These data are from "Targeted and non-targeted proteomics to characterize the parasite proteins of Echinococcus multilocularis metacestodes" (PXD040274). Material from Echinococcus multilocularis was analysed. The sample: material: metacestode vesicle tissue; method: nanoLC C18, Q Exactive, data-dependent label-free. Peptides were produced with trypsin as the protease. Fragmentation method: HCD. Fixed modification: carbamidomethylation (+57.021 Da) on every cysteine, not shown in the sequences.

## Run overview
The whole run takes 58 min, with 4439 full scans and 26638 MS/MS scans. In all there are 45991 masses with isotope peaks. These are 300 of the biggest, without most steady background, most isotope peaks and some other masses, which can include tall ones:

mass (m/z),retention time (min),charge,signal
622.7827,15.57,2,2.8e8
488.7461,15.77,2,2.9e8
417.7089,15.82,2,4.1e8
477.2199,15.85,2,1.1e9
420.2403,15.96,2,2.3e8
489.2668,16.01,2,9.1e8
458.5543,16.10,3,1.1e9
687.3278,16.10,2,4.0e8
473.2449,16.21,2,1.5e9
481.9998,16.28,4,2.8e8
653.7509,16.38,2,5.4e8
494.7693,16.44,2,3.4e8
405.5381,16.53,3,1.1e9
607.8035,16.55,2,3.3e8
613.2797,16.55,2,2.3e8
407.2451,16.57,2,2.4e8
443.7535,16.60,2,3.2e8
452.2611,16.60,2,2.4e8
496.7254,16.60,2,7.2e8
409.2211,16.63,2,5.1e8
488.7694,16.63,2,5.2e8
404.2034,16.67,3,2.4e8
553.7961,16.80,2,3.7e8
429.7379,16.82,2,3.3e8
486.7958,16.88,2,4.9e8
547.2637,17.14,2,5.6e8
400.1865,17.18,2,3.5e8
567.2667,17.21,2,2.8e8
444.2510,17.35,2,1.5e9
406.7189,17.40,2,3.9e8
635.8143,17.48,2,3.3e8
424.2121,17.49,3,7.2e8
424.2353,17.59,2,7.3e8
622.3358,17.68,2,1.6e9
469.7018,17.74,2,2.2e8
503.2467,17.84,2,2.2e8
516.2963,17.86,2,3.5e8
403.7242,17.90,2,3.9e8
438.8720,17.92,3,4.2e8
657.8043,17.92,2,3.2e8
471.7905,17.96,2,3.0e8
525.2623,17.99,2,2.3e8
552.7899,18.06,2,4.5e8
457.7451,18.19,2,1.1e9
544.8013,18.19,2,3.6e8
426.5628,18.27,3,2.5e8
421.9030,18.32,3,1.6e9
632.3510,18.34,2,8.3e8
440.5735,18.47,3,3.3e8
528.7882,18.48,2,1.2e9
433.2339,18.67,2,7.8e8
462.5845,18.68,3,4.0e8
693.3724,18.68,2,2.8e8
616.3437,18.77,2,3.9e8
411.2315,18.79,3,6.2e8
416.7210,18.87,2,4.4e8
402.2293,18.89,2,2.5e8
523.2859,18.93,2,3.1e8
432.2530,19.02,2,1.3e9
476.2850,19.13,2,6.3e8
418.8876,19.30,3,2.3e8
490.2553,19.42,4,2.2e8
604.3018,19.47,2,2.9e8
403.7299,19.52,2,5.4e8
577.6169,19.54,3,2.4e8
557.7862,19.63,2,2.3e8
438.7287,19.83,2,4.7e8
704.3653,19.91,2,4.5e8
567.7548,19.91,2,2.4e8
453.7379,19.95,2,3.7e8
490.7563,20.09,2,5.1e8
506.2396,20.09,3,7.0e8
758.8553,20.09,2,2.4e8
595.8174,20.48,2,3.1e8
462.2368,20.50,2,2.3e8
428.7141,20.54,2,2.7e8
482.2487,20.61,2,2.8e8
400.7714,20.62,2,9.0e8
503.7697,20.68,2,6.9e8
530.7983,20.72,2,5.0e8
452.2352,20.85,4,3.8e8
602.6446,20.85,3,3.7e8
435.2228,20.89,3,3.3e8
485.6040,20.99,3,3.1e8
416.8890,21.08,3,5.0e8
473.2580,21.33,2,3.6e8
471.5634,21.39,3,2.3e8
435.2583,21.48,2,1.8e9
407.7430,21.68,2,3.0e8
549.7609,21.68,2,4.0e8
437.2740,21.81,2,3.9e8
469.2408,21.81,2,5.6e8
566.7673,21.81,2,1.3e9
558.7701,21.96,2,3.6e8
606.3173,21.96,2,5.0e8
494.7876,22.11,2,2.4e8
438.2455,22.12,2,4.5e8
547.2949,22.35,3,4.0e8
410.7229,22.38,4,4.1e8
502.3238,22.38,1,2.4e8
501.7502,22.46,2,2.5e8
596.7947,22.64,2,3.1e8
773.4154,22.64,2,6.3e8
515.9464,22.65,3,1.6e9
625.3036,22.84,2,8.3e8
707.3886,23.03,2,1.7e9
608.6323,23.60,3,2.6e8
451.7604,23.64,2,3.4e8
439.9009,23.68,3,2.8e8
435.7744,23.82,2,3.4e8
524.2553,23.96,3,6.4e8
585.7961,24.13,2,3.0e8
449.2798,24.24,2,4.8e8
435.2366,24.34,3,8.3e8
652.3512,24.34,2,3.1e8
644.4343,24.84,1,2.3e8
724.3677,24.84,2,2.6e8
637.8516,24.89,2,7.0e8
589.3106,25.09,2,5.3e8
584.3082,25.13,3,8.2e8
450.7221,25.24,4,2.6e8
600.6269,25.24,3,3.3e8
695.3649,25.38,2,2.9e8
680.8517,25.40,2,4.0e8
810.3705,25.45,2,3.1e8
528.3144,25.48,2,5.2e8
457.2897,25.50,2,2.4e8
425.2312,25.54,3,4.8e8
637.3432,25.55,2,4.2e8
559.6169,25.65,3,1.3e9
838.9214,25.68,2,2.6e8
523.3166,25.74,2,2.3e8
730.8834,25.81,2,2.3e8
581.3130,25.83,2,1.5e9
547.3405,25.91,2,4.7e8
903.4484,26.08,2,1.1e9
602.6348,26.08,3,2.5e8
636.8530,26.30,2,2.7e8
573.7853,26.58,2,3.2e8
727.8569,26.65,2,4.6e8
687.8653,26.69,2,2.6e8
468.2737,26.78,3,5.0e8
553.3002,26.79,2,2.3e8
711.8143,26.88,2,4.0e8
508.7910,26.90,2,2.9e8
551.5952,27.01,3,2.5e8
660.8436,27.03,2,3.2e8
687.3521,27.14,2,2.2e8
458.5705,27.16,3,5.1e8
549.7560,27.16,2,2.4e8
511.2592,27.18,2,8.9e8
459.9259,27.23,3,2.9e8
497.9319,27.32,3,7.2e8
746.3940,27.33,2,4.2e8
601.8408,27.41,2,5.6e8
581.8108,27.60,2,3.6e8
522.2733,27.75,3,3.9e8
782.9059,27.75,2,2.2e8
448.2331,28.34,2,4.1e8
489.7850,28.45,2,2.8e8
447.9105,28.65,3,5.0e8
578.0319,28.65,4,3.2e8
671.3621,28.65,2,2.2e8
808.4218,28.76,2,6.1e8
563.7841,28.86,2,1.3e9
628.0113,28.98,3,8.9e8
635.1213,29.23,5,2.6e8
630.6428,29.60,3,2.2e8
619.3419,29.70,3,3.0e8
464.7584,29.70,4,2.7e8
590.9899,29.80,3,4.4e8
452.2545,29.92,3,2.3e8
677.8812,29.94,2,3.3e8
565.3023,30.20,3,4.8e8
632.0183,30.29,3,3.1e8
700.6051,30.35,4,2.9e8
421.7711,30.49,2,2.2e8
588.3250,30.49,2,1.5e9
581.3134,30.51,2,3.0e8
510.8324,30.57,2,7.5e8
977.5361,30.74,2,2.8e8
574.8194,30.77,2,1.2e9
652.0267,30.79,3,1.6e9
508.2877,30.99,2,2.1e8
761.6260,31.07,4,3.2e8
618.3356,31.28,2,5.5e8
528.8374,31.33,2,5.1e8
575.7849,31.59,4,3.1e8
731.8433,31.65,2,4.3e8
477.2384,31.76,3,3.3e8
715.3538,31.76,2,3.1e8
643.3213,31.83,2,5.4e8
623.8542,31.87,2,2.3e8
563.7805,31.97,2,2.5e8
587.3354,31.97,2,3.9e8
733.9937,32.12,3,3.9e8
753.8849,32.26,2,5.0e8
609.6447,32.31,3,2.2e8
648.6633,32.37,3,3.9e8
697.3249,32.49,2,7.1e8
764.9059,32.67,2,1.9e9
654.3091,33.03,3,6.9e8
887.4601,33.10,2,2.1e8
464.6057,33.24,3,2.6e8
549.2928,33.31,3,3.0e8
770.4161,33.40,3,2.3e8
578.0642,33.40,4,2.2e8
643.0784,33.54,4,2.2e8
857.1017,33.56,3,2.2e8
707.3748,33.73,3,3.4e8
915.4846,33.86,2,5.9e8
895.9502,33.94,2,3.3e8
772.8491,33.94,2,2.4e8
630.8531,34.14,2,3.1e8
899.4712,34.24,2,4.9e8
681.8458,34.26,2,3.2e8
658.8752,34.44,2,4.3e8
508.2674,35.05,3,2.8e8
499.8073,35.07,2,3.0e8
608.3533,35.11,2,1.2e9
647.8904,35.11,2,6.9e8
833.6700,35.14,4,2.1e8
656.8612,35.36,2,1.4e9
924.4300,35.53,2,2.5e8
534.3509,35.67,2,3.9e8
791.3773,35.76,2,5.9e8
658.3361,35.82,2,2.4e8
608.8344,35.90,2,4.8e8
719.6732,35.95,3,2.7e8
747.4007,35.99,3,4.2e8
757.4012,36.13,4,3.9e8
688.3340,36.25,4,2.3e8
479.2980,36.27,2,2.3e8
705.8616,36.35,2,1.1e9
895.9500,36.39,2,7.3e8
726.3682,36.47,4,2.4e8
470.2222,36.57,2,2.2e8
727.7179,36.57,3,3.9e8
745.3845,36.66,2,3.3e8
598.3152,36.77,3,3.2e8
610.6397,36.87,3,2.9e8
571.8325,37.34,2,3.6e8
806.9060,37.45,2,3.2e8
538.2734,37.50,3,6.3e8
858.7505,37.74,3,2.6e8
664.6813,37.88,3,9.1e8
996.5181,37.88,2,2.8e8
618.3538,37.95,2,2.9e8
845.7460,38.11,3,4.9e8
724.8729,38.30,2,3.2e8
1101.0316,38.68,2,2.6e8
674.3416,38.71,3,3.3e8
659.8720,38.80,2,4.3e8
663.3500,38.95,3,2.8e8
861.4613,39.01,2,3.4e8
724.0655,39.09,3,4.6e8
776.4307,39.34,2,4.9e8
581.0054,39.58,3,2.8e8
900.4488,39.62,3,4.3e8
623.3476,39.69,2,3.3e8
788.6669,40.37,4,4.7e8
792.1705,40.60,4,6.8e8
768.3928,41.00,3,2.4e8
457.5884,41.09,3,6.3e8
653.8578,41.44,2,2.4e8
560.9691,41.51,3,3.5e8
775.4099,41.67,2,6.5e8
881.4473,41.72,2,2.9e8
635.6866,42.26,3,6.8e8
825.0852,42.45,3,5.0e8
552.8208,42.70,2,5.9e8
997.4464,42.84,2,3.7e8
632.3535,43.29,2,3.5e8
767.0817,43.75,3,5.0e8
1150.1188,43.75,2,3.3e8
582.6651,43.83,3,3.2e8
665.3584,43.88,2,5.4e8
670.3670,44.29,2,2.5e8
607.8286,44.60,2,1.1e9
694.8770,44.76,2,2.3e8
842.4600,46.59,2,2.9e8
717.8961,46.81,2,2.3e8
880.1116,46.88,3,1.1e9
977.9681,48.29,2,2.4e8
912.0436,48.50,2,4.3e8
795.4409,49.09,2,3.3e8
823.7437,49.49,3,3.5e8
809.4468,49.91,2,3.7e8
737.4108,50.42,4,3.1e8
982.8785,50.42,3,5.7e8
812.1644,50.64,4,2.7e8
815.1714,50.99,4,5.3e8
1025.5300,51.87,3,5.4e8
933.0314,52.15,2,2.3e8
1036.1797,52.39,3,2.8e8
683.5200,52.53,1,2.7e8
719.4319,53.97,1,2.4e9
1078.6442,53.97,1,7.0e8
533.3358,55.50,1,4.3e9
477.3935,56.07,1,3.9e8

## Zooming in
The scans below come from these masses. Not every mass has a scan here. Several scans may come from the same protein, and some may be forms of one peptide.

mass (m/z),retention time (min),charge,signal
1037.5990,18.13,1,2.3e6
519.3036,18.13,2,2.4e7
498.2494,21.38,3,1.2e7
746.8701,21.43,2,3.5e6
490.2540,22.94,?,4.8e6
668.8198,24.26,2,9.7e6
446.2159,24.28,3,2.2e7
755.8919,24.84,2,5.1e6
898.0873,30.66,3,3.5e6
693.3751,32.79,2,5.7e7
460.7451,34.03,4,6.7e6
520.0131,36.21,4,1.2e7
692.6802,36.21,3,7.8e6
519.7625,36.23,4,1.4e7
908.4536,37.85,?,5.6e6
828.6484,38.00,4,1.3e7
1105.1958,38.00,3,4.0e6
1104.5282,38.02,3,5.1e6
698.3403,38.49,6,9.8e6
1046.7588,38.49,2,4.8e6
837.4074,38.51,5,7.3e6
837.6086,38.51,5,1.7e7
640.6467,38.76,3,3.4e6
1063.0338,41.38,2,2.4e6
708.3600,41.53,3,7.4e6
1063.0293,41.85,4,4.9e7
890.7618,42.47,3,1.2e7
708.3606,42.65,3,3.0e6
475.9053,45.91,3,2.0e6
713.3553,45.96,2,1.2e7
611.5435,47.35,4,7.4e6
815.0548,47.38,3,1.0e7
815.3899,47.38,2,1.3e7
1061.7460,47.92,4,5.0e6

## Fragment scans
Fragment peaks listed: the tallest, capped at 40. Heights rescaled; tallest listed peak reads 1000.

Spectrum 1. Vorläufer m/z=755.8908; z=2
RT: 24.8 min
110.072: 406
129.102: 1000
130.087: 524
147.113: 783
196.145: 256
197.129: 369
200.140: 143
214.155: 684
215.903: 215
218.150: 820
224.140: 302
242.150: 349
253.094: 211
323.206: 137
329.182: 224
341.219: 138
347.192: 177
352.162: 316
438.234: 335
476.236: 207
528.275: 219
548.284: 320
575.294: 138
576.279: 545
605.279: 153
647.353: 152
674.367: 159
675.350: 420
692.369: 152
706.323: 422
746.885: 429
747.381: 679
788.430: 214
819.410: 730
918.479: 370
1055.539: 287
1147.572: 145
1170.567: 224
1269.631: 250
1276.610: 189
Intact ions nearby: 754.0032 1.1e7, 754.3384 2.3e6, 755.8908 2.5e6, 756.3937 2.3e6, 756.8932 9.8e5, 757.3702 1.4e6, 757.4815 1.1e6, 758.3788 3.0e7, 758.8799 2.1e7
Peptide candidates: {"QLVDHVLTEEEAK": 0.99}
Explained peaks: 129.10 -> y1-H2O, 218.15 -> y2, 147.11 -> y1, 819.41 -> y7, 214.16 -> a2, 747.38 -> prec-NH3^2+, 576.28 -> b5-NH3, 130.09 -> y1-NH3, 746.89 -> prec-H2O^2+, 706.32 -> y6, 675.35 -> b6-NH3, 110.07 -> immonium H, 918.48 -> y8, 242.15 -> b2, 438.23 -> b4-H2O, 352.16 -> internal VDH, 224.14 -> b2-H2O, 1055.54 -> y9, 1269.63 -> y11, 329.18 -> y3-H2O, 1170.57 -> y10, 528.28 -> y9^2+, 788.43 -> b7-NH3, 253.09 -> internal DH, 476.24 -> y4, 1276.61 -> b11-NH3, 347.19 -> y3, 674.37 -> b6-H2O, 605.28 -> y5, 692.37 -> b6, 1147.57 -> b10-NH3, 200.14 -> y2-H2O, 575.29 -> b5-H2O, 341.22 -> b3, 323.21 -> b3-H2O

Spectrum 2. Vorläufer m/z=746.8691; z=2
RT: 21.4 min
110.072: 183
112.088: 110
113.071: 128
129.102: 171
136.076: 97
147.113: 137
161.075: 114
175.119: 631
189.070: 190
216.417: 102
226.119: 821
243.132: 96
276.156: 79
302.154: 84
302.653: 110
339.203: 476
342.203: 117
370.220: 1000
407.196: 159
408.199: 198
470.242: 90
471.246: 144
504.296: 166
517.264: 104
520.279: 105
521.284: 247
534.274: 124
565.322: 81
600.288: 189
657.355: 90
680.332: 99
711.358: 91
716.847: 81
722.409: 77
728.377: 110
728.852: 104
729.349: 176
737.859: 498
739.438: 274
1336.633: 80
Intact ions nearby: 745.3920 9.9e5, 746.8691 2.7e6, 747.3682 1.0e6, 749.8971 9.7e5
Peptide candidates: {"GMLSSYDHASLRR": 0.90}
Explained peaks: 370.22 -> y6^2+, 175.12 -> y1, 737.86 -> prec-H2O^2+, 739.44 -> y6, 189.07 -> b2, 110.07 -> immonium H, 161.08 -> a2, 112.09 -> immonium R-NH3, 136.08 -> immonium Y, 302.15 -> b3, 722.41 -> y6-NH3

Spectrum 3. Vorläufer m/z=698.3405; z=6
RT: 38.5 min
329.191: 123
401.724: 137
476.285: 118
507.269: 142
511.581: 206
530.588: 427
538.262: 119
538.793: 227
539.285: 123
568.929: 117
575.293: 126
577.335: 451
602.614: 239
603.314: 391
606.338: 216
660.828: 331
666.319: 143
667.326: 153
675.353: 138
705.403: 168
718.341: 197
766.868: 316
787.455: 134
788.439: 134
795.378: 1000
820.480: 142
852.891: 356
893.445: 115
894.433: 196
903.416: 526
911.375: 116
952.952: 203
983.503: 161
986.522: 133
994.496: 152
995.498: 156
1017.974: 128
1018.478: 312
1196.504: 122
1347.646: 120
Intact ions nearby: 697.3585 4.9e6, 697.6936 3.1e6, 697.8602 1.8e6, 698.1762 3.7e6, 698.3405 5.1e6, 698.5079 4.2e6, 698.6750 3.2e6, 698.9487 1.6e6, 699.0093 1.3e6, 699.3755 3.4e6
Peptide candidates: {"QLVDHVLTEEEAKAECAEILVTDGPDDEGKMFQRPGR selected as M+2": 0.90}
Explained peaks: 795.38 -> y14^2+, 903.42 -> y16^2+, 530.59 -> y14^3+, 603.31 -> y10^2+, 852.89 -> y15^2+, 660.83 -> y11^2+, 766.87 -> y13^2+, 1018.48 -> b18-H2O^2+ iso1, 602.61 -> y16^3+, 538.79 -> y9^2+, 511.58 -> y13^3+, 952.95 -> y17^2+, 718.34 -> y12^2+, 675.35 -> b6-NH3, 1017.97 -> b18-H2O^2+, 575.29 -> b5-H2O, 329.19 -> y3, 1347.65 -> b12-NH3, 568.93 -> y15^3+

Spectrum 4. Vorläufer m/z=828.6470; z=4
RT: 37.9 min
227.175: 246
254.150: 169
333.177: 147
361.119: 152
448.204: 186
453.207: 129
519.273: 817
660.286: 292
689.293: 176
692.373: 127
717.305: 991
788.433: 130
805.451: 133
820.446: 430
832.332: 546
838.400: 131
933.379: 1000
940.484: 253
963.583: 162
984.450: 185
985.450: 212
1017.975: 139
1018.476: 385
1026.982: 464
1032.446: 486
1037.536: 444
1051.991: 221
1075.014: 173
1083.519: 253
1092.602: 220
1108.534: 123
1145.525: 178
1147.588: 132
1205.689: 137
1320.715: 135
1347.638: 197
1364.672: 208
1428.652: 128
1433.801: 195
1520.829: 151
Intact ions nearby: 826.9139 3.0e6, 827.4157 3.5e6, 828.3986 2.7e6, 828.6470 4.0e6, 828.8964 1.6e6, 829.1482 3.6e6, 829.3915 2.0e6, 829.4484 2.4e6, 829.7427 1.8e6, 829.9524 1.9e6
Peptide candidates: {"QLVDHVLTEEEAKAECAEILVTDGPDDEGK selected as M+1": 0.90}
Explained peaks: 933.38 -> y9, 717.31 -> y7, 832.33 -> y8, 1032.45 -> y10, 1026.98 -> b18^2+, 1018.48 -> b18-NH3^2+, 660.29 -> y6, 1083.52 -> b19^2+, 227.18 -> internal IL, 1364.67 -> b12, 1347.64 -> b12-NH3, 448.20 -> y4, 1145.53 -> y11, 1075.01 -> b19-NH3^2+, 361.12 -> internal AEC, 333.18 -> y3, 1017.98 -> b18-H2O^2+, 805.45 -> b7, 788.43 -> b7-NH3, 692.37 -> b6

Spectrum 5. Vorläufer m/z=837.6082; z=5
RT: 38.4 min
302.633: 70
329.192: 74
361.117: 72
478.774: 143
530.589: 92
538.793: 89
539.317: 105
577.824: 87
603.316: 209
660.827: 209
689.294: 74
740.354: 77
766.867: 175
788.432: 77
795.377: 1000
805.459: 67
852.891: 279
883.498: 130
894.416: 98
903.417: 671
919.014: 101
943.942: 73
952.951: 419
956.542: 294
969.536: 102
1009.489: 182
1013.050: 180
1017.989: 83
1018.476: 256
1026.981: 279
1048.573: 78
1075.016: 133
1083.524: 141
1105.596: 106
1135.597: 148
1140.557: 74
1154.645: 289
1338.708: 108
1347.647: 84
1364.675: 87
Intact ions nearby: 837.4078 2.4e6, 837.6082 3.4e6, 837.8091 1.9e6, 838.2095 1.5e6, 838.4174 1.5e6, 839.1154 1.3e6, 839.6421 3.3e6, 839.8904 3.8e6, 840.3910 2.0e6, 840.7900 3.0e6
Peptide candidates: {"QLVDHVLTEEEAKAECAEILVTDGPDDEGKMFQRPGR selected as M+1": 0.90}
Explained peaks: 795.38 -> y14^2+, 903.42 -> y16^2+, 952.95 -> y17^2+, 1026.98 -> b18^2+, 852.89 -> y15^2+, 1018.48 -> b18-NH3^2+, 660.83 -> y11^2+, 603.32 -> y10^2+, 1009.49 -> y18^2+, 766.87 -> y13^2+, 1083.52 -> b19^2+, 1075.02 -> b19-NH3^2+, 894.42 -> y16-H2O^2+, 530.59 -> y14^3+, 538.79 -> y9^2+, 1364.68 -> b12, 1347.65 -> b12-NH3, 788.43 -> b7-NH3, 329.19 -> y3, 943.94 -> y17-H2O^2+, 361.12 -> internal AEC, 805.46 -> b7

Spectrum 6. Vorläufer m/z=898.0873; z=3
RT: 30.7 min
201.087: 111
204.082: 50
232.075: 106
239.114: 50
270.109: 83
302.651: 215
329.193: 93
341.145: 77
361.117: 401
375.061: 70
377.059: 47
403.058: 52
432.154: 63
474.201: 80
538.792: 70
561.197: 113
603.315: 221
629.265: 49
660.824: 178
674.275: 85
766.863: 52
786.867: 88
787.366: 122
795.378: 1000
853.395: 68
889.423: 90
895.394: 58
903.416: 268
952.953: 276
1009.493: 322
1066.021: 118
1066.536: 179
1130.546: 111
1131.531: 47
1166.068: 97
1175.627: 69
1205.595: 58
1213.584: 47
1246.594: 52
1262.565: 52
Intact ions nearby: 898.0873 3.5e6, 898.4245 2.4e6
Peptide candidates: {"AECAEILVTDGPDDEGKMFQRPGR selected as M+1": 0.99}
Explained peaks: 795.38 -> y14^2+, 361.12 -> b3, 1009.49 -> y18^2+, 952.95 -> y17^2+, 903.42 -> y16^2+, 603.32 -> y10^2+, 660.82 -> y11^2+, 787.37 -> b7, 1066.02 -> y19^2+, 561.20 -> b5, 1130.55 -> y20^2+, 201.09 -> b2, 232.08 -> internal CA, 1166.07 -> y21^2+, 329.19 -> y3, 786.87 -> y14-NH3^2+, 674.28 -> b6, 270.11 -> internal DGP, 474.20 -> internal CAEI, 538.79 -> y9^2+, 432.15 -> b4, 766.86 -> y13^2+, 204.08 -> internal CA-CO

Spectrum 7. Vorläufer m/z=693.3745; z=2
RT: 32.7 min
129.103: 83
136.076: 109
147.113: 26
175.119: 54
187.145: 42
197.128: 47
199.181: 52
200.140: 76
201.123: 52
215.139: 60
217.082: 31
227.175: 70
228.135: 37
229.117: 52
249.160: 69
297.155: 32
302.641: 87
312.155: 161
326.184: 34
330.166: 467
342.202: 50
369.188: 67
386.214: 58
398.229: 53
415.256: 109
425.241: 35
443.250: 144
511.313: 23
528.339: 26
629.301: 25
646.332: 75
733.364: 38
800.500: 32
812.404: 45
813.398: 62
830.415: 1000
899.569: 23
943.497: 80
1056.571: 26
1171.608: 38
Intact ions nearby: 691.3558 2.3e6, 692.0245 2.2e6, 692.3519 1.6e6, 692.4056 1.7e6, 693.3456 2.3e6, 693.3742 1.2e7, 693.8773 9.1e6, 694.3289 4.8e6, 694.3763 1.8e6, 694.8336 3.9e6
Peptide candidates: {"LTDLLPSPYPNR": 0.99}
Explained peaks: 830.42 -> y7, 330.17 -> b3, 312.16 -> b3-H2O, 443.25 -> b4, 136.08 -> immonium Y, 415.26 -> a4, 943.50 -> y8, 646.33 -> y5, 227.18 -> internal LL, 369.19 -> y3-NH3, 813.40 -> y7-NH3, 215.14 -> b2, 386.21 -> y3, 175.12 -> y1, 229.12 -> internal DL, 199.18 -> internal LL-CO, 201.12 -> internal DL-CO, 342.20 -> internal DLL, 197.13 -> b2-H2O, 812.40 -> y7-H2O, 187.15 -> a2, 1171.61 -> y10, 733.36 -> y6, 425.24 -> b4-H2O, 217.08 -> internal TD, 629.30 -> y5-NH3

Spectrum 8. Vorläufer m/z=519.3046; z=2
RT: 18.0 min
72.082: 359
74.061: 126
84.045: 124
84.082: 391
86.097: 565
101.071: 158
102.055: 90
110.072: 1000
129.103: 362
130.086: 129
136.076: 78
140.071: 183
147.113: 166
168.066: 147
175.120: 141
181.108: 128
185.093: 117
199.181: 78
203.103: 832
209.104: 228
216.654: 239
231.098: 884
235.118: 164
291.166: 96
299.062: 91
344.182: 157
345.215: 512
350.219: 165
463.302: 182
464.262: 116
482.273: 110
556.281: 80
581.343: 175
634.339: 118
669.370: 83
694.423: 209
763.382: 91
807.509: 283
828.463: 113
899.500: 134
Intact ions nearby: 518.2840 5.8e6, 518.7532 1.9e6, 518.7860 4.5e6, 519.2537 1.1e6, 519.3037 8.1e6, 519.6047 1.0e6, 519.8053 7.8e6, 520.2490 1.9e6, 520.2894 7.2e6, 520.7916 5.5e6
Peptide candidates: {"TELIVHPTK": 0.99}
Explained peaks: 110.07 -> immonium H, 231.10 -> b2, 203.10 -> a2, 86.10 -> immonium L/I, 345.22 -> y3, 84.08 -> immonium K-NH3, 129.10 -> y1-H2O, 72.08 -> immonium V, 807.51 -> y7, 694.42 -> y6, 463.30 -> internal LIVH, 581.34 -> y5, 147.11 -> y1, 350.22 -> internal IVH, 235.12 -> internal HP, 344.18 -> b3, 130.09 -> y1-NH3, 74.06 -> a1, 84.05 -> immonium E-H2O, 464.26 -> y4-H2O, 482.27 -> y4, 102.06 -> immonium E

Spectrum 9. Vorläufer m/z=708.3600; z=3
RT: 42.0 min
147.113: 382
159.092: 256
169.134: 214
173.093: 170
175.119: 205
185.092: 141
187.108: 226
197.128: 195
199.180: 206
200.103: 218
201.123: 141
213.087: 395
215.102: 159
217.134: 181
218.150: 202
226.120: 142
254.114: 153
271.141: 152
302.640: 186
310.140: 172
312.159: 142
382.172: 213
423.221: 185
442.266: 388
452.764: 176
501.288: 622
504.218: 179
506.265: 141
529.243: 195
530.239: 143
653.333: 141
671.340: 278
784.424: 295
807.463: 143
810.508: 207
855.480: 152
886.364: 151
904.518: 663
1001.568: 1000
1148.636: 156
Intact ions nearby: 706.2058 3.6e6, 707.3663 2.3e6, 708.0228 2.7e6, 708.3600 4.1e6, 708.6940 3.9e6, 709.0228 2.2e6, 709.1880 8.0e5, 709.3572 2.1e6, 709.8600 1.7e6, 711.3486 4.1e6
Peptide candidates: {"EAAQFANNGAFPPDLTFIAK selected as M+1": 0.85, "something else": 0.15}
Explained peaks: 1001.57 -> y9, 904.52 -> y8, 501.29 -> y9^2+, 213.09 -> internal PD, 147.11 -> y1, 671.34 -> internal PPDLTF, 200.10 -> internal AQ, 382.17 -> b4-H2O, 218.15 -> y2, 529.24 -> b5-H2O, 423.22 -> internal PPDL, 452.76 -> y8^2+, 310.14 -> internal PPD, 173.09 -> a2, 1148.64 -> y10, 254.11 -> b3-H2O, 271.14 -> internal AAQ, 886.36 -> b9-NH3, 807.46 -> y7, 201.12 -> y2-NH3, 185.09 -> internal PD-CO

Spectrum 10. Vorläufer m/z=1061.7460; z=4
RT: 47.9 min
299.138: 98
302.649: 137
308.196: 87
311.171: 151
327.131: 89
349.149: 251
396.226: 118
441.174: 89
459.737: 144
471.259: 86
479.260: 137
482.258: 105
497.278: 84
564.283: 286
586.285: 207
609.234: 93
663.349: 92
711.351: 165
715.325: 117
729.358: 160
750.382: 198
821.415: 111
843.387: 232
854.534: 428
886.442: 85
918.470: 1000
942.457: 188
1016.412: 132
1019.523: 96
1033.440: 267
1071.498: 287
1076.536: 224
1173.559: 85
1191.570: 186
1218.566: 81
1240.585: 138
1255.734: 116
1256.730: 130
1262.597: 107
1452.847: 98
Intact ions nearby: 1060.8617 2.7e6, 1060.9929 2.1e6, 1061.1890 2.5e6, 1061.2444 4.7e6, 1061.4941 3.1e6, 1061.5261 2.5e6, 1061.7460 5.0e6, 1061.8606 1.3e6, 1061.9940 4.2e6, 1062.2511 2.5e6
Peptide candidates: {"GQYYNPYFPGGALTMTPPLYDEQVEFADGTPASVSQMAK selected as M+3": 0.90}
Explained peaks: 918.47 -> y9, 564.28 -> y5, 1033.44 -> b8, 349.15 -> b3, 1076.54 -> y11, 586.29 -> internal PPLYD, 750.38 -> y7, 1191.57 -> y12, 459.74 -> y9^2+, 1240.59 -> y23^2+, 1016.41 -> b8-NH3, 396.23 -> internal PGGAL, 715.33 -> internal PPLYDE, 821.42 -> y8, 1262.60 -> y13, 299.14 -> internal YY-CO, 1019.52 -> y10, 609.23 -> b5-NH3, 663.35 -> y6, 327.13 -> internal YY, 441.17 -> internal YYN, 308.20 -> internal PPL, 471.26 -> internal PPLY, 1173.56 -> y12-H2O

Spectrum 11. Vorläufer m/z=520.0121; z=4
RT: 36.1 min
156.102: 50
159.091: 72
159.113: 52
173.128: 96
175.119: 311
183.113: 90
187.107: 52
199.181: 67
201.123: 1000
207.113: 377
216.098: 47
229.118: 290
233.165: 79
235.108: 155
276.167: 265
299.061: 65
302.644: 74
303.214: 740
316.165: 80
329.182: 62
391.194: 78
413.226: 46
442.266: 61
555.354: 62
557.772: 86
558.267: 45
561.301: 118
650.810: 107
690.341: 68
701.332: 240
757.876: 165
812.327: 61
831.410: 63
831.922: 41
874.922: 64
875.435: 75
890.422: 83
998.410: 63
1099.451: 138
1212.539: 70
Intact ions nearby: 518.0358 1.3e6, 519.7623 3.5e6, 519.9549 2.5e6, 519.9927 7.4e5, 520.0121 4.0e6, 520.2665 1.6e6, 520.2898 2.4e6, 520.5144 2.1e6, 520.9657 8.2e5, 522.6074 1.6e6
Peptide candidates: {"DLVSFLTWSSDRNHDKR selected as M+1": 0.99}
Explained peaks: 201.12 -> a2, 303.21 -> y2, 207.11 -> internal SF-CO, 175.12 -> y1, 229.12 -> b2, 701.33 -> y11^2+, 757.88 -> y12^2+, 235.11 -> internal SF, 650.81 -> y10^2+, 557.77 -> y9^2+, 159.09 -> immonium W, 874.92 -> y14^2+, 831.41 -> y13^2+, 159.11 -> internal VS-CO, 187.11 -> internal VS, 413.23 -> y6^2+

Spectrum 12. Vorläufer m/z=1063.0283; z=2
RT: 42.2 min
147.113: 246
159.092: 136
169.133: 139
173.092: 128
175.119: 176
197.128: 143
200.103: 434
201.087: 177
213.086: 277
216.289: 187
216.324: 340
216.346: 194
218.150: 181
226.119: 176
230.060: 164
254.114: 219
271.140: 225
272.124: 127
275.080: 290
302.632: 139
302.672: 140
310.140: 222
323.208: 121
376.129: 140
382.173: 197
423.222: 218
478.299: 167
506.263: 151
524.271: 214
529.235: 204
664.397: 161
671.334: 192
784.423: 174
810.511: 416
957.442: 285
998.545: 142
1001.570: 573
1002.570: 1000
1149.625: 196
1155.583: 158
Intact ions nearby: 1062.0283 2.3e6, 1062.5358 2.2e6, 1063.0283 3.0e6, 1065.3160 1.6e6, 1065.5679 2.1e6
Peptide candidates: {"EAAQFANN[Deamidated]GAFPPDLTFIAK selected as M+2": 0.60, "EAAQFAN[Deamidated]NGAFPPDLTFIAK selected as M+2": 0.15, "something else": 0.25}
Explained peaks (first sequence): 1002.57 -> y9 iso1, 1001.57 -> y9, 147.11 -> y1, 271.14 -> internal AAQ, 310.14 -> internal PPD, 254.11 -> b3-H2O, 423.22 -> internal PPDL, 524.27 -> internal PPDLT, 529.24 -> b5-H2O, 382.17 -> b4-H2O, 218.15 -> y2, 201.09 -> b2, 478.30 -> y4, 173.09 -> a2, 272.12 -> b3

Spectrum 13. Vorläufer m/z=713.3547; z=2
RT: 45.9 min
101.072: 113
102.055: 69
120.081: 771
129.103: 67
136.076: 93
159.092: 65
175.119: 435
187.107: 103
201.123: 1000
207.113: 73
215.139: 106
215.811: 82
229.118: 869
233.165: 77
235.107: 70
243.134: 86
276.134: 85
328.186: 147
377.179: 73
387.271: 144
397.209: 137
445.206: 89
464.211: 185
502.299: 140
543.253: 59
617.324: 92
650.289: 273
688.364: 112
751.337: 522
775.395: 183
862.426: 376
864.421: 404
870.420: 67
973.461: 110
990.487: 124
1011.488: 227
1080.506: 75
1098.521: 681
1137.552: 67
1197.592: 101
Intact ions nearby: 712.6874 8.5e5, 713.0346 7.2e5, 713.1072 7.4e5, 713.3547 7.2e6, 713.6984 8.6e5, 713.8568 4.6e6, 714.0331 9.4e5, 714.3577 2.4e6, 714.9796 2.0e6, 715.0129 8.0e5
Peptide candidates: {"DLVSFLTWSSDR": 0.99}
Explained peaks: 201.12 -> a2, 229.12 -> b2, 120.08 -> immonium F, 1098.52 -> y9, 751.34 -> y6, 175.12 -> y1, 864.42 -> y7, 650.29 -> y5, 1011.49 -> y8, 464.21 -> y4, 328.19 -> b3, 397.21 -> b4-H2O, 215.14 -> internal LT, 187.11 -> internal VS, 1197.59 -> y10, 1080.51 -> y9-H2O, 377.18 -> y3, 207.11 -> internal SF-CO, 235.11 -> internal SF, 159.09 -> immonium W

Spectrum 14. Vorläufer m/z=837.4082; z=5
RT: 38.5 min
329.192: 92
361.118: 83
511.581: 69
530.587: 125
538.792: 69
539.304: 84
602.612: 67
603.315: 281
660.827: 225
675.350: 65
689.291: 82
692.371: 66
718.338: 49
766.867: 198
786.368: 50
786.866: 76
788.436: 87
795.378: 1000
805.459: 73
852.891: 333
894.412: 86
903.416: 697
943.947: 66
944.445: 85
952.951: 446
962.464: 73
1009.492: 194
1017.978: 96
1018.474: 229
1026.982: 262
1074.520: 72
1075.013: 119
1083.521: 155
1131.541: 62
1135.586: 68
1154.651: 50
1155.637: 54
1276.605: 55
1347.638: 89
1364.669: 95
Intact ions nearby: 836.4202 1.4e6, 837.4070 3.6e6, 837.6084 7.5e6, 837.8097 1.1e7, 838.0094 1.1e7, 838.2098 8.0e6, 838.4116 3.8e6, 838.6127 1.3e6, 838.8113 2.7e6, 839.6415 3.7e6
Peptide candidates: {"QLVDHVLTEEEAKAECAEILVTDGPDDEGKMFQRPGR": 0.90}
Explained peaks: 795.38 -> y14^2+, 903.42 -> y16^2+, 952.95 -> y17^2+, 852.89 -> y15^2+, 603.32 -> y10^2+, 1026.98 -> b18^2+, 1018.47 -> b18-NH3^2+, 660.83 -> y11^2+, 766.87 -> y13^2+, 1009.49 -> y18^2+, 1083.52 -> b19^2+, 530.59 -> y14^3+, 1075.01 -> b19-NH3^2+, 1017.98 -> b18-H2O^2+, 1364.67 -> b12, 329.19 -> y3, 1347.64 -> b12-NH3, 788.44 -> b7-NH3, 894.41 -> y16-H2O^2+, 944.45 -> y17-H2O^2+ iso1, 361.12 -> internal AEC, 786.87 -> y14-NH3^2+, 805.46 -> b7, 962.46 -> b17^2+, 1074.52 -> b19-H2O^2+, 538.79 -> y9^2+, 511.58 -> y13^3+, 602.61 -> y16^3+, 692.37 -> b6, 943.95 -> y17-H2O^2+, 675.35 -> b6-NH3, 1276.61 -> b11-NH3, 786.37 -> y14-H2O^2+, 718.34 -> y12^2+

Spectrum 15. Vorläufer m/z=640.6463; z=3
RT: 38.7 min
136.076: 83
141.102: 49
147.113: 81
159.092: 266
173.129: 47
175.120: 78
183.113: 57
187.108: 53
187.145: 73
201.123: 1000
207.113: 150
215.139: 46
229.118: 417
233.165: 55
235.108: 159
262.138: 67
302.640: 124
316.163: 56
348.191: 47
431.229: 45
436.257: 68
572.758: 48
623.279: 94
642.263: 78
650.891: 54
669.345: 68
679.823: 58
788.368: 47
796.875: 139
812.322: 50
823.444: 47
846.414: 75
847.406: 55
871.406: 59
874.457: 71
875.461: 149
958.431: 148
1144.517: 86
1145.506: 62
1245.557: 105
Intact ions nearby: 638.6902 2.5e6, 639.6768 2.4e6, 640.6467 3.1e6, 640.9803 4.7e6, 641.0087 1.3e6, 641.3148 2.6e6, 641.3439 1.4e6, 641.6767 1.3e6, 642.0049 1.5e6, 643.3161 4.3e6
Compared with scan 13, this peptide measures about 494.22 Da heavier. Shared peaks include that scan's b2. Moved by the same mass: that scan's y1 to 669.35 (y5 here), y3 to 871.41 (y7 here), y4 to 958.43 (y8 here), y5 to 1144.52 (y9 here), y6 to 1245.56 (y10 here).
Peptide candidates: {"DLVSFLTWSSDRNHDK": 0.99}
Explained peaks: 201.12 -> a2, 229.12 -> b2, 159.09 -> immonium W, 235.11 -> internal SF, 207.11 -> internal SF-CO, 958.43 -> y8, 796.88 -> y13^2+, 1245.56 -> y10, 623.28 -> y10^2+, 1144.52 -> y9, 147.11 -> y1, 846.41 -> y14^2+, 187.15 -> internal LT-CO, 669.35 -> y5, 262.14 -> y2, 871.41 -> y7, 679.82 -> y11^2+, 187.11 -> internal VS, 572.76 -> y9^2+, 788.37 -> y13-NH3^2+, 348.19 -> internal SFL, 215.14 -> internal LT

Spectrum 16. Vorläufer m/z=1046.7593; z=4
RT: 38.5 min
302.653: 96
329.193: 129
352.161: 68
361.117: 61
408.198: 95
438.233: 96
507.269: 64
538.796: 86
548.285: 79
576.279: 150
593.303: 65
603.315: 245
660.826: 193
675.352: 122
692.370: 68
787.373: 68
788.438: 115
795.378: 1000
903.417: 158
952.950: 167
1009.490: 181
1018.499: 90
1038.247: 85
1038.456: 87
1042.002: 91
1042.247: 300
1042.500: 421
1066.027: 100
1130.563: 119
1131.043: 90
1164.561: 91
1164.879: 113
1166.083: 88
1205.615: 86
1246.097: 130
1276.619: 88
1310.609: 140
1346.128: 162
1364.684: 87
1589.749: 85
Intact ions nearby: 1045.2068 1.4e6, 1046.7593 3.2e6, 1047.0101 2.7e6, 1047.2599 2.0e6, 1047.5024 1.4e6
Peptide candidates: {"QLVDHVLTEEEAKAECAEILVTDGPDDEGKMFQRPGR selected as M+1": 0.90}
Explained peaks: 795.38 -> y14^2+, 1042.50 -> prec-NH3^4+ iso1, 1042.25 -> prec-NH3^4+, 603.32 -> y10^2+, 660.83 -> y11^2+, 1009.49 -> y18^2+, 952.95 -> y17^2+, 1346.13 -> y24^2+, 903.42 -> y16^2+, 576.28 -> b5-NH3, 1310.61 -> y23^2+, 1246.10 -> y22^2+, 329.19 -> y3, 675.35 -> b6-NH3, 1130.56 -> y20^2+, 788.44 -> b7-NH3, 1066.03 -> y19^2+, 438.23 -> b4-H2O, 1164.56 -> y31^3+, 1042.00 -> prec-H2O^4+, 1131.04 -> b20-H2O^2+, 1276.62 -> b11-NH3, 1166.08 -> y21^2+, 1364.68 -> b12, 538.80 -> y9^2+, 1205.62 -> y10, 1589.75 -> y14, 692.37 -> b6, 352.16 -> internal VDH, 593.30 -> b5, 361.12 -> internal AEC

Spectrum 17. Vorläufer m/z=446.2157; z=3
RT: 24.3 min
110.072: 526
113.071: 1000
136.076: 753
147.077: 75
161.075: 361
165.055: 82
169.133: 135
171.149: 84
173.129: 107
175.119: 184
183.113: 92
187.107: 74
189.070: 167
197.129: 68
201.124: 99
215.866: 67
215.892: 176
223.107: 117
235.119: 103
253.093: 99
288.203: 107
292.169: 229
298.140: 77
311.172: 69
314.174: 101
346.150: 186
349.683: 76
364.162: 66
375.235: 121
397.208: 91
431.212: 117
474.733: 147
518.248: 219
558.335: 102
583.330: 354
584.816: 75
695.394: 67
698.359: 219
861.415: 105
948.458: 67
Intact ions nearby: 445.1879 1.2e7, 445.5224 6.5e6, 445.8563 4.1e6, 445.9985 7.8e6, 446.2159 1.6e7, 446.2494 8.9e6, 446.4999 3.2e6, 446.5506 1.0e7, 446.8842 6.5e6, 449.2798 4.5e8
Against scan 2, this peptide measures about 156.10 Da lighter. Shared peaks include scan 2's b2 and y1. Shifted by that mass, divided by the ion's charge: that scan's y6 to 583.33 (y5 here), y6^2+ to 292.17 (y5^2+ here).
Peptide candidates: {"GMLSSYDHASLR": 0.99}
Explained peaks: 136.08 -> immonium Y, 110.07 -> immonium H, 161.08 -> a2, 583.33 -> y5, 292.17 -> y5^2+, 698.36 -> y6, 518.25 -> y9^2+, 175.12 -> y1, 189.07 -> b2, 474.73 -> y8^2+, 375.24 -> y3, 431.21 -> y7^2+, 173.13 -> internal LS-CO, 288.20 -> y2, 861.42 -> y7, 201.12 -> internal LS, 253.09 -> internal DH, 183.11 -> internal LS-H2O, 349.68 -> y6^2+, 948.46 -> y8

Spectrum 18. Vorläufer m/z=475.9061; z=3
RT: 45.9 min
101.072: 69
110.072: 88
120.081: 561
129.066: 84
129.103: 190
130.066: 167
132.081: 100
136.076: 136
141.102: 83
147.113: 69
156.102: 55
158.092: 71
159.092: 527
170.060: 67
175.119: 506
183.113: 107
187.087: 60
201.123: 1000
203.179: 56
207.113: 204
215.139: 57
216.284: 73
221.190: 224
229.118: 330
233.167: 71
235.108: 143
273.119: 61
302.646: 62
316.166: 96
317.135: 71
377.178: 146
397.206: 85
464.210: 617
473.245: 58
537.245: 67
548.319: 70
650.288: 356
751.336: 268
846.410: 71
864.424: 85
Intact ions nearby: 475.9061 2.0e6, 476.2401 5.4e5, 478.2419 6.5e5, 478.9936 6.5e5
The same neutral mass as scan 13, in a different charge state and at about the same time. The peaks in common include scan 13's b2, y1, y3, y4, y5, y6 and y7.
Peptide candidates: {"DLVSFLTWSSDR": 0.99}
Explained peaks: 201.12 -> a2, 464.21 -> y4, 120.08 -> immonium F, 159.09 -> immonium W, 175.12 -> y1, 650.29 -> y5, 229.12 -> b2, 751.34 -> y6, 207.11 -> internal SF-CO, 377.18 -> y3, 235.11 -> internal SF, 864.42 -> y7, 397.21 -> b4-H2O, 846.41 -> y7-H2O, 158.09 -> y1-NH3, 317.14 -> y5-NH3^2+, 273.12 -> y2-NH3, 215.14 -> internal LT

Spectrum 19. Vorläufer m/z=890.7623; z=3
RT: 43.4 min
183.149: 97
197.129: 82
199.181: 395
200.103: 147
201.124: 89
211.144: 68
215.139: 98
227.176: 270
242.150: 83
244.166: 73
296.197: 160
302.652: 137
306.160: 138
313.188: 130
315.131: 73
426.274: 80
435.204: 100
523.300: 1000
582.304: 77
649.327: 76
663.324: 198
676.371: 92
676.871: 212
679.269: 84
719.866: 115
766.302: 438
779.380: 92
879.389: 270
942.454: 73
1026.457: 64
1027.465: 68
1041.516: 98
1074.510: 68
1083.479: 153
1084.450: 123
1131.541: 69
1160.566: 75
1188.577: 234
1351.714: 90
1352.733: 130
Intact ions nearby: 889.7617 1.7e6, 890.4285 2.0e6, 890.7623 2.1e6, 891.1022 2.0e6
Peptide candidates: {"ARHGLEDYVFHLLTGYCDPPPGR": 0.90}
Explained peaks: 523.30 -> y5, 1188.58 -> b10, 663.32 -> b11^2+, 719.87 -> b12^2+, 1041.52 -> b9, 779.38 -> b7, 942.45 -> b8, 1074.51 -> b18^2+

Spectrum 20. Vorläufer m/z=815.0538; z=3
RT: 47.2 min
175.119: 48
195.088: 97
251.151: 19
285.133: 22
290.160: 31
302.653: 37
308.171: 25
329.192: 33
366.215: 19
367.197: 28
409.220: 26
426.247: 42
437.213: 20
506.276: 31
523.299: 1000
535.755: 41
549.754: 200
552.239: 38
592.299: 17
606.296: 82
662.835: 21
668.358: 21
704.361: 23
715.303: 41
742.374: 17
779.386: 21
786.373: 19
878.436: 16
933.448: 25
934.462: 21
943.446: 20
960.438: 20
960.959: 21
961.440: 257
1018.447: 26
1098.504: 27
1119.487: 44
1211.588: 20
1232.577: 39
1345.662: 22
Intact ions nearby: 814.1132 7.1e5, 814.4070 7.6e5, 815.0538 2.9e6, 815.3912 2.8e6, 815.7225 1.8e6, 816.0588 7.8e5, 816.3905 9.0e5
Relative to scan 19, the neutral mass is about 227.13 Da lighter. The peaks in common include scan 19's y5. Shifted by that mass, divided by the ion's charge: scan 19's b10 to 961.44 (b8 here), b11^2+ to 549.75 (b9^2+ here), b12^2+ to 606.30 (b10^2+ here).
Peptide candidates: {"HGLEDYVFHLLTGYCDPPPGR": 0.99}
Explained peaks: 523.30 -> y5, 961.44 -> b8, 549.75 -> b9^2+, 195.09 -> b2, 606.30 -> b10^2+, 175.12 -> y1, 1119.49 -> y10, 426.25 -> y4, 715.30 -> b6, 1232.58 -> y11, 552.24 -> b5, 329.19 -> y3, 290.16 -> b3-H2O, 506.28 -> y5-NH3, 1098.50 -> b9, 409.22 -> y4-NH3, 1018.45 -> y9, 933.45 -> a8, 308.17 -> b3, 704.36 -> b12-H2O^2+, 285.13 -> internal FH, 1345.66 -> y12, 662.84 -> b11^2+, 1211.59 -> b10, 943.45 -> b8-H2O, 437.21 -> b4, 251.15 -> internal HL

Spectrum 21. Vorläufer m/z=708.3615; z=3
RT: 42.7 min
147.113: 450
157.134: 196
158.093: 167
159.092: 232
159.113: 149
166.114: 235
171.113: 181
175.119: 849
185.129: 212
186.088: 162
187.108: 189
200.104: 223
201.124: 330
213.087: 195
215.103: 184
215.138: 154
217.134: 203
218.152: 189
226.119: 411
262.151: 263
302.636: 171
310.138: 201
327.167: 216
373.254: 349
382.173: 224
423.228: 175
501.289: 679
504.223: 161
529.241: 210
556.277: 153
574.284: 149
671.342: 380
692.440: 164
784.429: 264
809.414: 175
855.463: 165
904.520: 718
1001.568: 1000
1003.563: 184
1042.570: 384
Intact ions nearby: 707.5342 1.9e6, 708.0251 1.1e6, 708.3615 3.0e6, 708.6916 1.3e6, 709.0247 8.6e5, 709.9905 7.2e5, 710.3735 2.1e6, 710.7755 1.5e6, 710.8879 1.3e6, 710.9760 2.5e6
Peptide candidates: {"EAAQFANNGAFPPDLTFIAK selected as M+1": 0.85, "something else": 0.15}
Explained peaks: 1001.57 -> y9, 904.52 -> y8, 501.29 -> y9^2+, 147.11 -> y1, 671.34 -> internal PPDLTF, 201.12 -> y2-NH3, 382.17 -> b4-H2O, 529.24 -> b5-H2O, 218.15 -> y2, 423.23 -> internal PPDL, 692.44 -> y6

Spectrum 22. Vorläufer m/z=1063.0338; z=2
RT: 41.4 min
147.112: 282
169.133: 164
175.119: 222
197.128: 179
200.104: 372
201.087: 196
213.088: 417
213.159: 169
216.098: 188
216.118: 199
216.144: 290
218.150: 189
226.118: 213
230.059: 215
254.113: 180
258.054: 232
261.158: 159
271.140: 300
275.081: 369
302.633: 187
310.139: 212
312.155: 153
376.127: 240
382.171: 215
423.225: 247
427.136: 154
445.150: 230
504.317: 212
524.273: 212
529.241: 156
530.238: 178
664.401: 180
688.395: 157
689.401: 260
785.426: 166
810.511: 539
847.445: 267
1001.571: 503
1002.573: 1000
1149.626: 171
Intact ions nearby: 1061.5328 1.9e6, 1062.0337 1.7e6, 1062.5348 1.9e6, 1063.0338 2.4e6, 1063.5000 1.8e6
Peptide candidates: {"EAAQFANN[Deamidated]GAFPPDLTFIAK selected as M+2": 0.40, "EAAQFAN[Deamidated]NGAFPPDLTFIAK selected as M+2": 0.10, "EAAQFANNGAFPPDLTFIAK selected as M+3": 0.05, "something else": 0.45}
Deamidation and a 13C precursor both add about 1 Da.
Explained peaks (first sequence): 1002.57 -> y9 iso1, 1001.57 -> y9, 147.11 -> y1, 382.17 -> b4-H2O, 201.09 -> b2, 218.15 -> y2, 254.11 -> b3-H2O, 529.24 -> b5-H2O

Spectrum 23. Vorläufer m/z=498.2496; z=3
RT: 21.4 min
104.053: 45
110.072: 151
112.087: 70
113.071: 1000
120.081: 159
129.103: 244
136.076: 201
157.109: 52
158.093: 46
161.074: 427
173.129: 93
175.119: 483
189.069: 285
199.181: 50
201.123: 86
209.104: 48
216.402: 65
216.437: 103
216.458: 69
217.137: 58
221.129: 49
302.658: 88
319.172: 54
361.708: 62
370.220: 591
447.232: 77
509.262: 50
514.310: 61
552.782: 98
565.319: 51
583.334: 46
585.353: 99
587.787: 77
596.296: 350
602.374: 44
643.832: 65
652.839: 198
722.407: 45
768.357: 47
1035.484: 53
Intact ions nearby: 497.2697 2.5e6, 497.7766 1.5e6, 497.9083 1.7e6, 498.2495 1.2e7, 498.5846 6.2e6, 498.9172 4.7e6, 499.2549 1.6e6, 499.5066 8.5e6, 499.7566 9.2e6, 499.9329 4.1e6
The same neutral mass as scan 2, at another charge and at about the same time. Shared peaks include that scan's b2, y1 and y6^2+.
Peptide candidates: {"GMLSSYDHASLRR": 0.99}
Explained peaks: 370.22 -> y6^2+, 175.12 -> y1, 161.07 -> a2, 596.30 -> y10^2+, 189.07 -> b2, 136.08 -> immonium Y, 652.84 -> y11^2+, 110.07 -> immonium H, 585.35 -> y5-NH3, 552.78 -> y9^2+, 173.13 -> internal LS-CO, 201.12 -> internal LS, 587.79 -> y10-NH3^2+, 112.09 -> immonium R-NH3, 643.83 -> y11-H2O^2+, 361.71 -> y6-NH3^2+, 514.31 -> y4-NH3, 157.11 -> y1-H2O, 509.26 -> y8^2+, 209.10 -> internal HA, 158.09 -> y1-NH3, 722.41 -> y6-NH3, 104.05 -> immonium M, 602.37 -> y5

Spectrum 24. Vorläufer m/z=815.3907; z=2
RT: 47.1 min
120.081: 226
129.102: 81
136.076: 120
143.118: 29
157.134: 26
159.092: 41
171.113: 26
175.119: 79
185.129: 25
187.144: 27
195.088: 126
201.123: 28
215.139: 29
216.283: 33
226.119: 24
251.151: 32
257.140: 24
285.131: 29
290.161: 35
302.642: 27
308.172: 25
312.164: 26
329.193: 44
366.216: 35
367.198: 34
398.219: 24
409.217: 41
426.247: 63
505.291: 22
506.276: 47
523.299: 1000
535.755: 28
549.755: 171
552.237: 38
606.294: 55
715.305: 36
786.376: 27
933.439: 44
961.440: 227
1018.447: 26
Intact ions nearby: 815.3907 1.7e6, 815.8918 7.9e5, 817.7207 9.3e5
Compared with scan 20, this peptide measures about 813.37 Da lighter. The peaks in common include scan 20's y1, y3, y4, y5 and y9. Shifted by that mass: that scan's b10 to 398.22 (b3 here).
Peptide candidates: {"FHLLTGYCDPPPGR": 0.90}
Explained peaks: 523.30 -> y5, 120.08 -> immonium F, 136.08 -> immonium Y, 175.12 -> y1, 426.25 -> y4, 506.28 -> y5-NH3, 329.19 -> y3, 409.22 -> y4-NH3, 251.15 -> internal HL, 215.14 -> internal LT, 187.14 -> internal LT-CO, 312.16 -> y3-NH3, 1018.45 -> y9, 257.14 -> a2, 398.22 -> b3

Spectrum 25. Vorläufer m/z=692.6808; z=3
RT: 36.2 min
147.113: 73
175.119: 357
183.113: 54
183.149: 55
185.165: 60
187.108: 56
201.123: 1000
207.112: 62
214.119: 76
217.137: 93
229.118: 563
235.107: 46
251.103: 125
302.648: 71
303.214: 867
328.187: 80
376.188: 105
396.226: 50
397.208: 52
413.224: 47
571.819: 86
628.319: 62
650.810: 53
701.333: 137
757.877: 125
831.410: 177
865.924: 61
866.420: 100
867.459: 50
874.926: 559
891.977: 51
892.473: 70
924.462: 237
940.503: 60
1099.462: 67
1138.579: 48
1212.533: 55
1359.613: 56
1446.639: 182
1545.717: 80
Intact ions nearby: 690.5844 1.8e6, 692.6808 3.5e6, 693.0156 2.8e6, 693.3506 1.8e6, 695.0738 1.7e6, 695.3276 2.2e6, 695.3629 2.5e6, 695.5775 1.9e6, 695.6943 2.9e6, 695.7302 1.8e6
Relative to scan 15, the neutral mass is about 156.10 Da heavier. Shared peaks include that scan's b2. Moved by the same mass, divided by the ion's charge: that scan's y1 to 303.21 (y2 here), y9^2+ to 650.81 (y10^2+ here), y10^2+ to 701.33 (y11^2+ here), y11^2+ to 757.88 (y12^2+ here), y13^2+ to 874.93 (y14^2+ here).
Peptide candidates: {"DLVSFLTWSSDRNHDKR": 0.99}
Explained peaks: 201.12 -> a2, 303.21 -> y2, 229.12 -> b2, 874.93 -> y14^2+, 175.12 -> y1, 924.46 -> y15^2+, 831.41 -> y13^2+, 701.33 -> y11^2+, 757.88 -> y12^2+, 866.42 -> y14-NH3^2+, 328.19 -> b3, 207.11 -> internal SF-CO, 865.92 -> y14-H2O^2+, 187.11 -> internal VS, 650.81 -> y10^2+, 397.21 -> b4-H2O, 413.22 -> y6^2+, 235.11 -> internal SF

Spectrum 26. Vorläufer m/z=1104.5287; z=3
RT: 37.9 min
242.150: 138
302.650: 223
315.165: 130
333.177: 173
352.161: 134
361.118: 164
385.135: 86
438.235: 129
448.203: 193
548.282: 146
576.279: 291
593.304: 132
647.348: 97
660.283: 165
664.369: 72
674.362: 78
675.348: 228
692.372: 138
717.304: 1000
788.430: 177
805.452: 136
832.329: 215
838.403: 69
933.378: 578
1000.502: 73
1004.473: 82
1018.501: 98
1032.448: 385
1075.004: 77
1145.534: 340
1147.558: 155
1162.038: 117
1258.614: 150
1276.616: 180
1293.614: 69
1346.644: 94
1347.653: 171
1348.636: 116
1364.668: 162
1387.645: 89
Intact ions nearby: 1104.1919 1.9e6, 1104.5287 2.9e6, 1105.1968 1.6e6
Peptide candidates: {"QLVDHVLTEEEAKAECAEILVTDGPDDEGK selected as M+1": 0.99}
Explained peaks: 717.30 -> y7, 933.38 -> y9, 1032.45 -> y10, 1145.53 -> y11, 576.28 -> b5-NH3, 675.35 -> b6-NH3, 832.33 -> y8, 448.20 -> y4, 1276.62 -> b11-NH3, 788.43 -> b7-NH3, 333.18 -> y3, 1347.65 -> b12-NH3, 660.28 -> y6, 361.12 -> internal AEC, 1364.67 -> b12, 1147.56 -> b10-NH3, 1258.61 -> y12, 692.37 -> b6, 242.15 -> b2, 805.45 -> b7, 352.16 -> internal VDH, 593.30 -> b5, 315.17 -> y3-H2O, 438.24 -> b4-H2O, 1387.65 -> y13, 385.14 -> internal DGPD, 674.36 -> b6-H2O, 1075.00 -> b19-NH3^2+

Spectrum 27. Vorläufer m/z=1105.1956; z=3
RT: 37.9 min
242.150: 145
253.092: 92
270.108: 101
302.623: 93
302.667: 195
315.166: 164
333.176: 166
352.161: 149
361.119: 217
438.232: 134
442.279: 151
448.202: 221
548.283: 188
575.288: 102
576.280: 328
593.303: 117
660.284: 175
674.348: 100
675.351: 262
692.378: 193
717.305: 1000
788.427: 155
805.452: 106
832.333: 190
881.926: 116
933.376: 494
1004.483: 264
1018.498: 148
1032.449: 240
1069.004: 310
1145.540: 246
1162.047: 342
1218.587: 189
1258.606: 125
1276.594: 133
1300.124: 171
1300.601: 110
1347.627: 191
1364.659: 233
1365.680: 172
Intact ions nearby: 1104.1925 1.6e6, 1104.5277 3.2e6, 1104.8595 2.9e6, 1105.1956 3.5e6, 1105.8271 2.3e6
Peptide candidates: {"QLVDHVLTEEEAKAECAEILVTDGPDDEGK selected as M+3": 0.90}
Explained peaks: 717.31 -> y7, 933.38 -> y9, 576.28 -> b5-NH3, 675.35 -> b6-NH3, 1145.54 -> y11, 1032.45 -> y10, 1364.66 -> b12, 448.20 -> y4, 361.12 -> internal AEC, 692.38 -> b6, 1347.63 -> b12-NH3, 832.33 -> y8, 660.28 -> y6, 1365.68 -> b25-H2O^2+, 333.18 -> y3, 315.17 -> y3-H2O, 788.43 -> b7-NH3, 352.16 -> internal VDH, 242.15 -> b2, 438.23 -> b4-H2O, 1276.59 -> b11-NH3, 1258.61 -> y12, 593.30 -> b5, 805.45 -> b7, 575.29 -> b5-H2O, 270.11 -> internal DGP, 253.09 -> internal DH

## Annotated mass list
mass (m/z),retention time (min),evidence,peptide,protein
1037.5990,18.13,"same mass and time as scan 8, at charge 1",TELIVHPTK,Ubiquinol cytochrome c reductase cytochrome c1 (A0A087W082)
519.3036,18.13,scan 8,TELIVHPTK,Ubiquinol cytochrome c reductase cytochrome c1 (A0A087W082)
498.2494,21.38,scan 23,GMLSSYDHASLRR,Ubiquinol cytochrome c reductase cytochrome c1 (A0A087W082)
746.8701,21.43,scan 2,GMLSSYDHASLRR,Ubiquinol cytochrome c reductase cytochrome c1 (A0A087W082)
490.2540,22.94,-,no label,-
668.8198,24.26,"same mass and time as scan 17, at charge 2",GMLSSYDHASLR,Ubiquinol cytochrome c reductase cytochrome c1 (A0A087W082)
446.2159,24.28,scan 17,GMLSSYDHASLR,Ubiquinol cytochrome c reductase cytochrome c1 (A0A087W082)
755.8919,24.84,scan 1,QLVDHVLTEEEAK,Ubiquinol cytochrome c reductase cytochrome c1 (A0A087W082)
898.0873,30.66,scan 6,AECAEILVTDGPDDEGKMFQRPGR selected as M+1,Ubiquinol cytochrome c reductase cytochrome c1 (A0A087W082)
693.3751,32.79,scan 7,LTDLLPSPYPNR,Ubiquinol cytochrome c reductase cytochrome c1 (A0A087W082)
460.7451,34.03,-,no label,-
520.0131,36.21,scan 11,DLVSFLTWSSDRNHDKR selected as M+1,Ubiquinol cytochrome c reductase cytochrome c1 (A0A087W082)
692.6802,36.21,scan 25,DLVSFLTWSSDRNHDKR,Ubiquinol cytochrome c reductase cytochrome c1 (A0A087W082)
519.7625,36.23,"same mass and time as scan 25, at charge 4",DLVSFLTWSSDRNHDKR,Ubiquinol cytochrome c reductase cytochrome c1 (A0A087W082)
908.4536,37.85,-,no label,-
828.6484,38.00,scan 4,QLVDHVLTEEEAKAECAEILVTDGPDDEGK selected as M+1,Ubiquinol cytochrome c reductase cytochrome c1 (A0A087W082)
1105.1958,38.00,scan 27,QLVDHVLTEEEAKAECAEILVTDGPDDEGK selected as M+3,Ubiquinol cytochrome c reductase cytochrome c1 (A0A087W082)
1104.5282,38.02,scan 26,QLVDHVLTEEEAKAECAEILVTDGPDDEGK selected as M+1,Ubiquinol cytochrome c reductase cytochrome c1 (A0A087W082)
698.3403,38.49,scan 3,QLVDHVLTEEEAKAECAEILVTDGPDDEGKMFQRPGR selected as M+2,Ubiquinol cytochrome c reductase cytochrome c1 (A0A087W082)
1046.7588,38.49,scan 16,QLVDHVLTEEEAKAECAEILVTDGPDDEGKMFQRPGR selected as M+1,Ubiquinol cytochrome c reductase cytochrome c1 (A0A087W082)
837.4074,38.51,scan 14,QLVDHVLTEEEAKAECAEILVTDGPDDEGKMFQRPGR,Ubiquinol cytochrome c reductase cytochrome c1 (A0A087W082)
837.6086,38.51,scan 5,QLVDHVLTEEEAKAECAEILVTDGPDDEGKMFQRPGR selected as M+1,Ubiquinol cytochrome c reductase cytochrome c1 (A0A087W082)
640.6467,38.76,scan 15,DLVSFLTWSSDRNHDK,Ubiquinol cytochrome c reductase cytochrome c1 (A0A087W082)
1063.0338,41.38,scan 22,EAAQFANN[Deamidated]GAFPPDLTFIAK selected as M+2 (only a guess),"Ubiquinol cytochrome c reductase cytochrome c1 (A0A087W082), if the peptide is right"
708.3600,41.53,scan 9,EAAQFANNGAFPPDLTFIAK selected as M+1,Ubiquinol cytochrome c reductase cytochrome c1 (A0A087W082)
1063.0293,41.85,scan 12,EAAQFANN[Deamidated]GAFPPDLTFIAK selected as M+2 (uncertain),"Ubiquinol cytochrome c reductase cytochrome c1 (A0A087W082), if the peptide is right"
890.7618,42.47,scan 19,ARHGLEDYVFHLLTGYCDPPPGR,Ubiquinol cytochrome c reductase cytochrome c1 (A0A087W082)
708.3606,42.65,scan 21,EAAQFANNGAFPPDLTFIAK selected as M+1,Ubiquinol cytochrome c reductase cytochrome c1 (A0A087W082)
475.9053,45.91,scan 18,DLVSFLTWSSDR,Ubiquinol cytochrome c reductase cytochrome c1 (A0A087W082)
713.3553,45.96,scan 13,DLVSFLTWSSDR,Ubiquinol cytochrome c reductase cytochrome c1 (A0A087W082)
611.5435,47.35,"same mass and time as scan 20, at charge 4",HGLEDYVFHLLTGYCDPPPGR,Ubiquinol cytochrome c reductase cytochrome c1 (A0A087W082)
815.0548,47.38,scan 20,HGLEDYVFHLLTGYCDPPPGR,Ubiquinol cytochrome c reductase cytochrome c1 (A0A087W082)
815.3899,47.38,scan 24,FHLLTGYCDPPPGR,Ubiquinol cytochrome c reductase cytochrome c1 (A0A087W082)
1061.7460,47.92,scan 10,GQYYNPYFPGGALTMTPPLYDEQVEFADGTPASVSQMAK selected as M+3,Ubiquinol cytochrome c reductase cytochrome c1 (A0A087W082)

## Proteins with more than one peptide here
- Scans 1, 2, 3, 4, 5, 6, 7, 8, 9, 10, 11, 13, 14, 15, 16, 17, 18, 19, 20, 21, 23, 24, 25, 26 and 27: 16 peptides of Ubiquinol cytochrome c reductase cytochrome c1 (EmuJ_000190600, A0A087W082). These scans cover residues 52-60, 67-79, 101-192 and 197-252 of its 341 residues. Scans 12 and 22 may belong here too.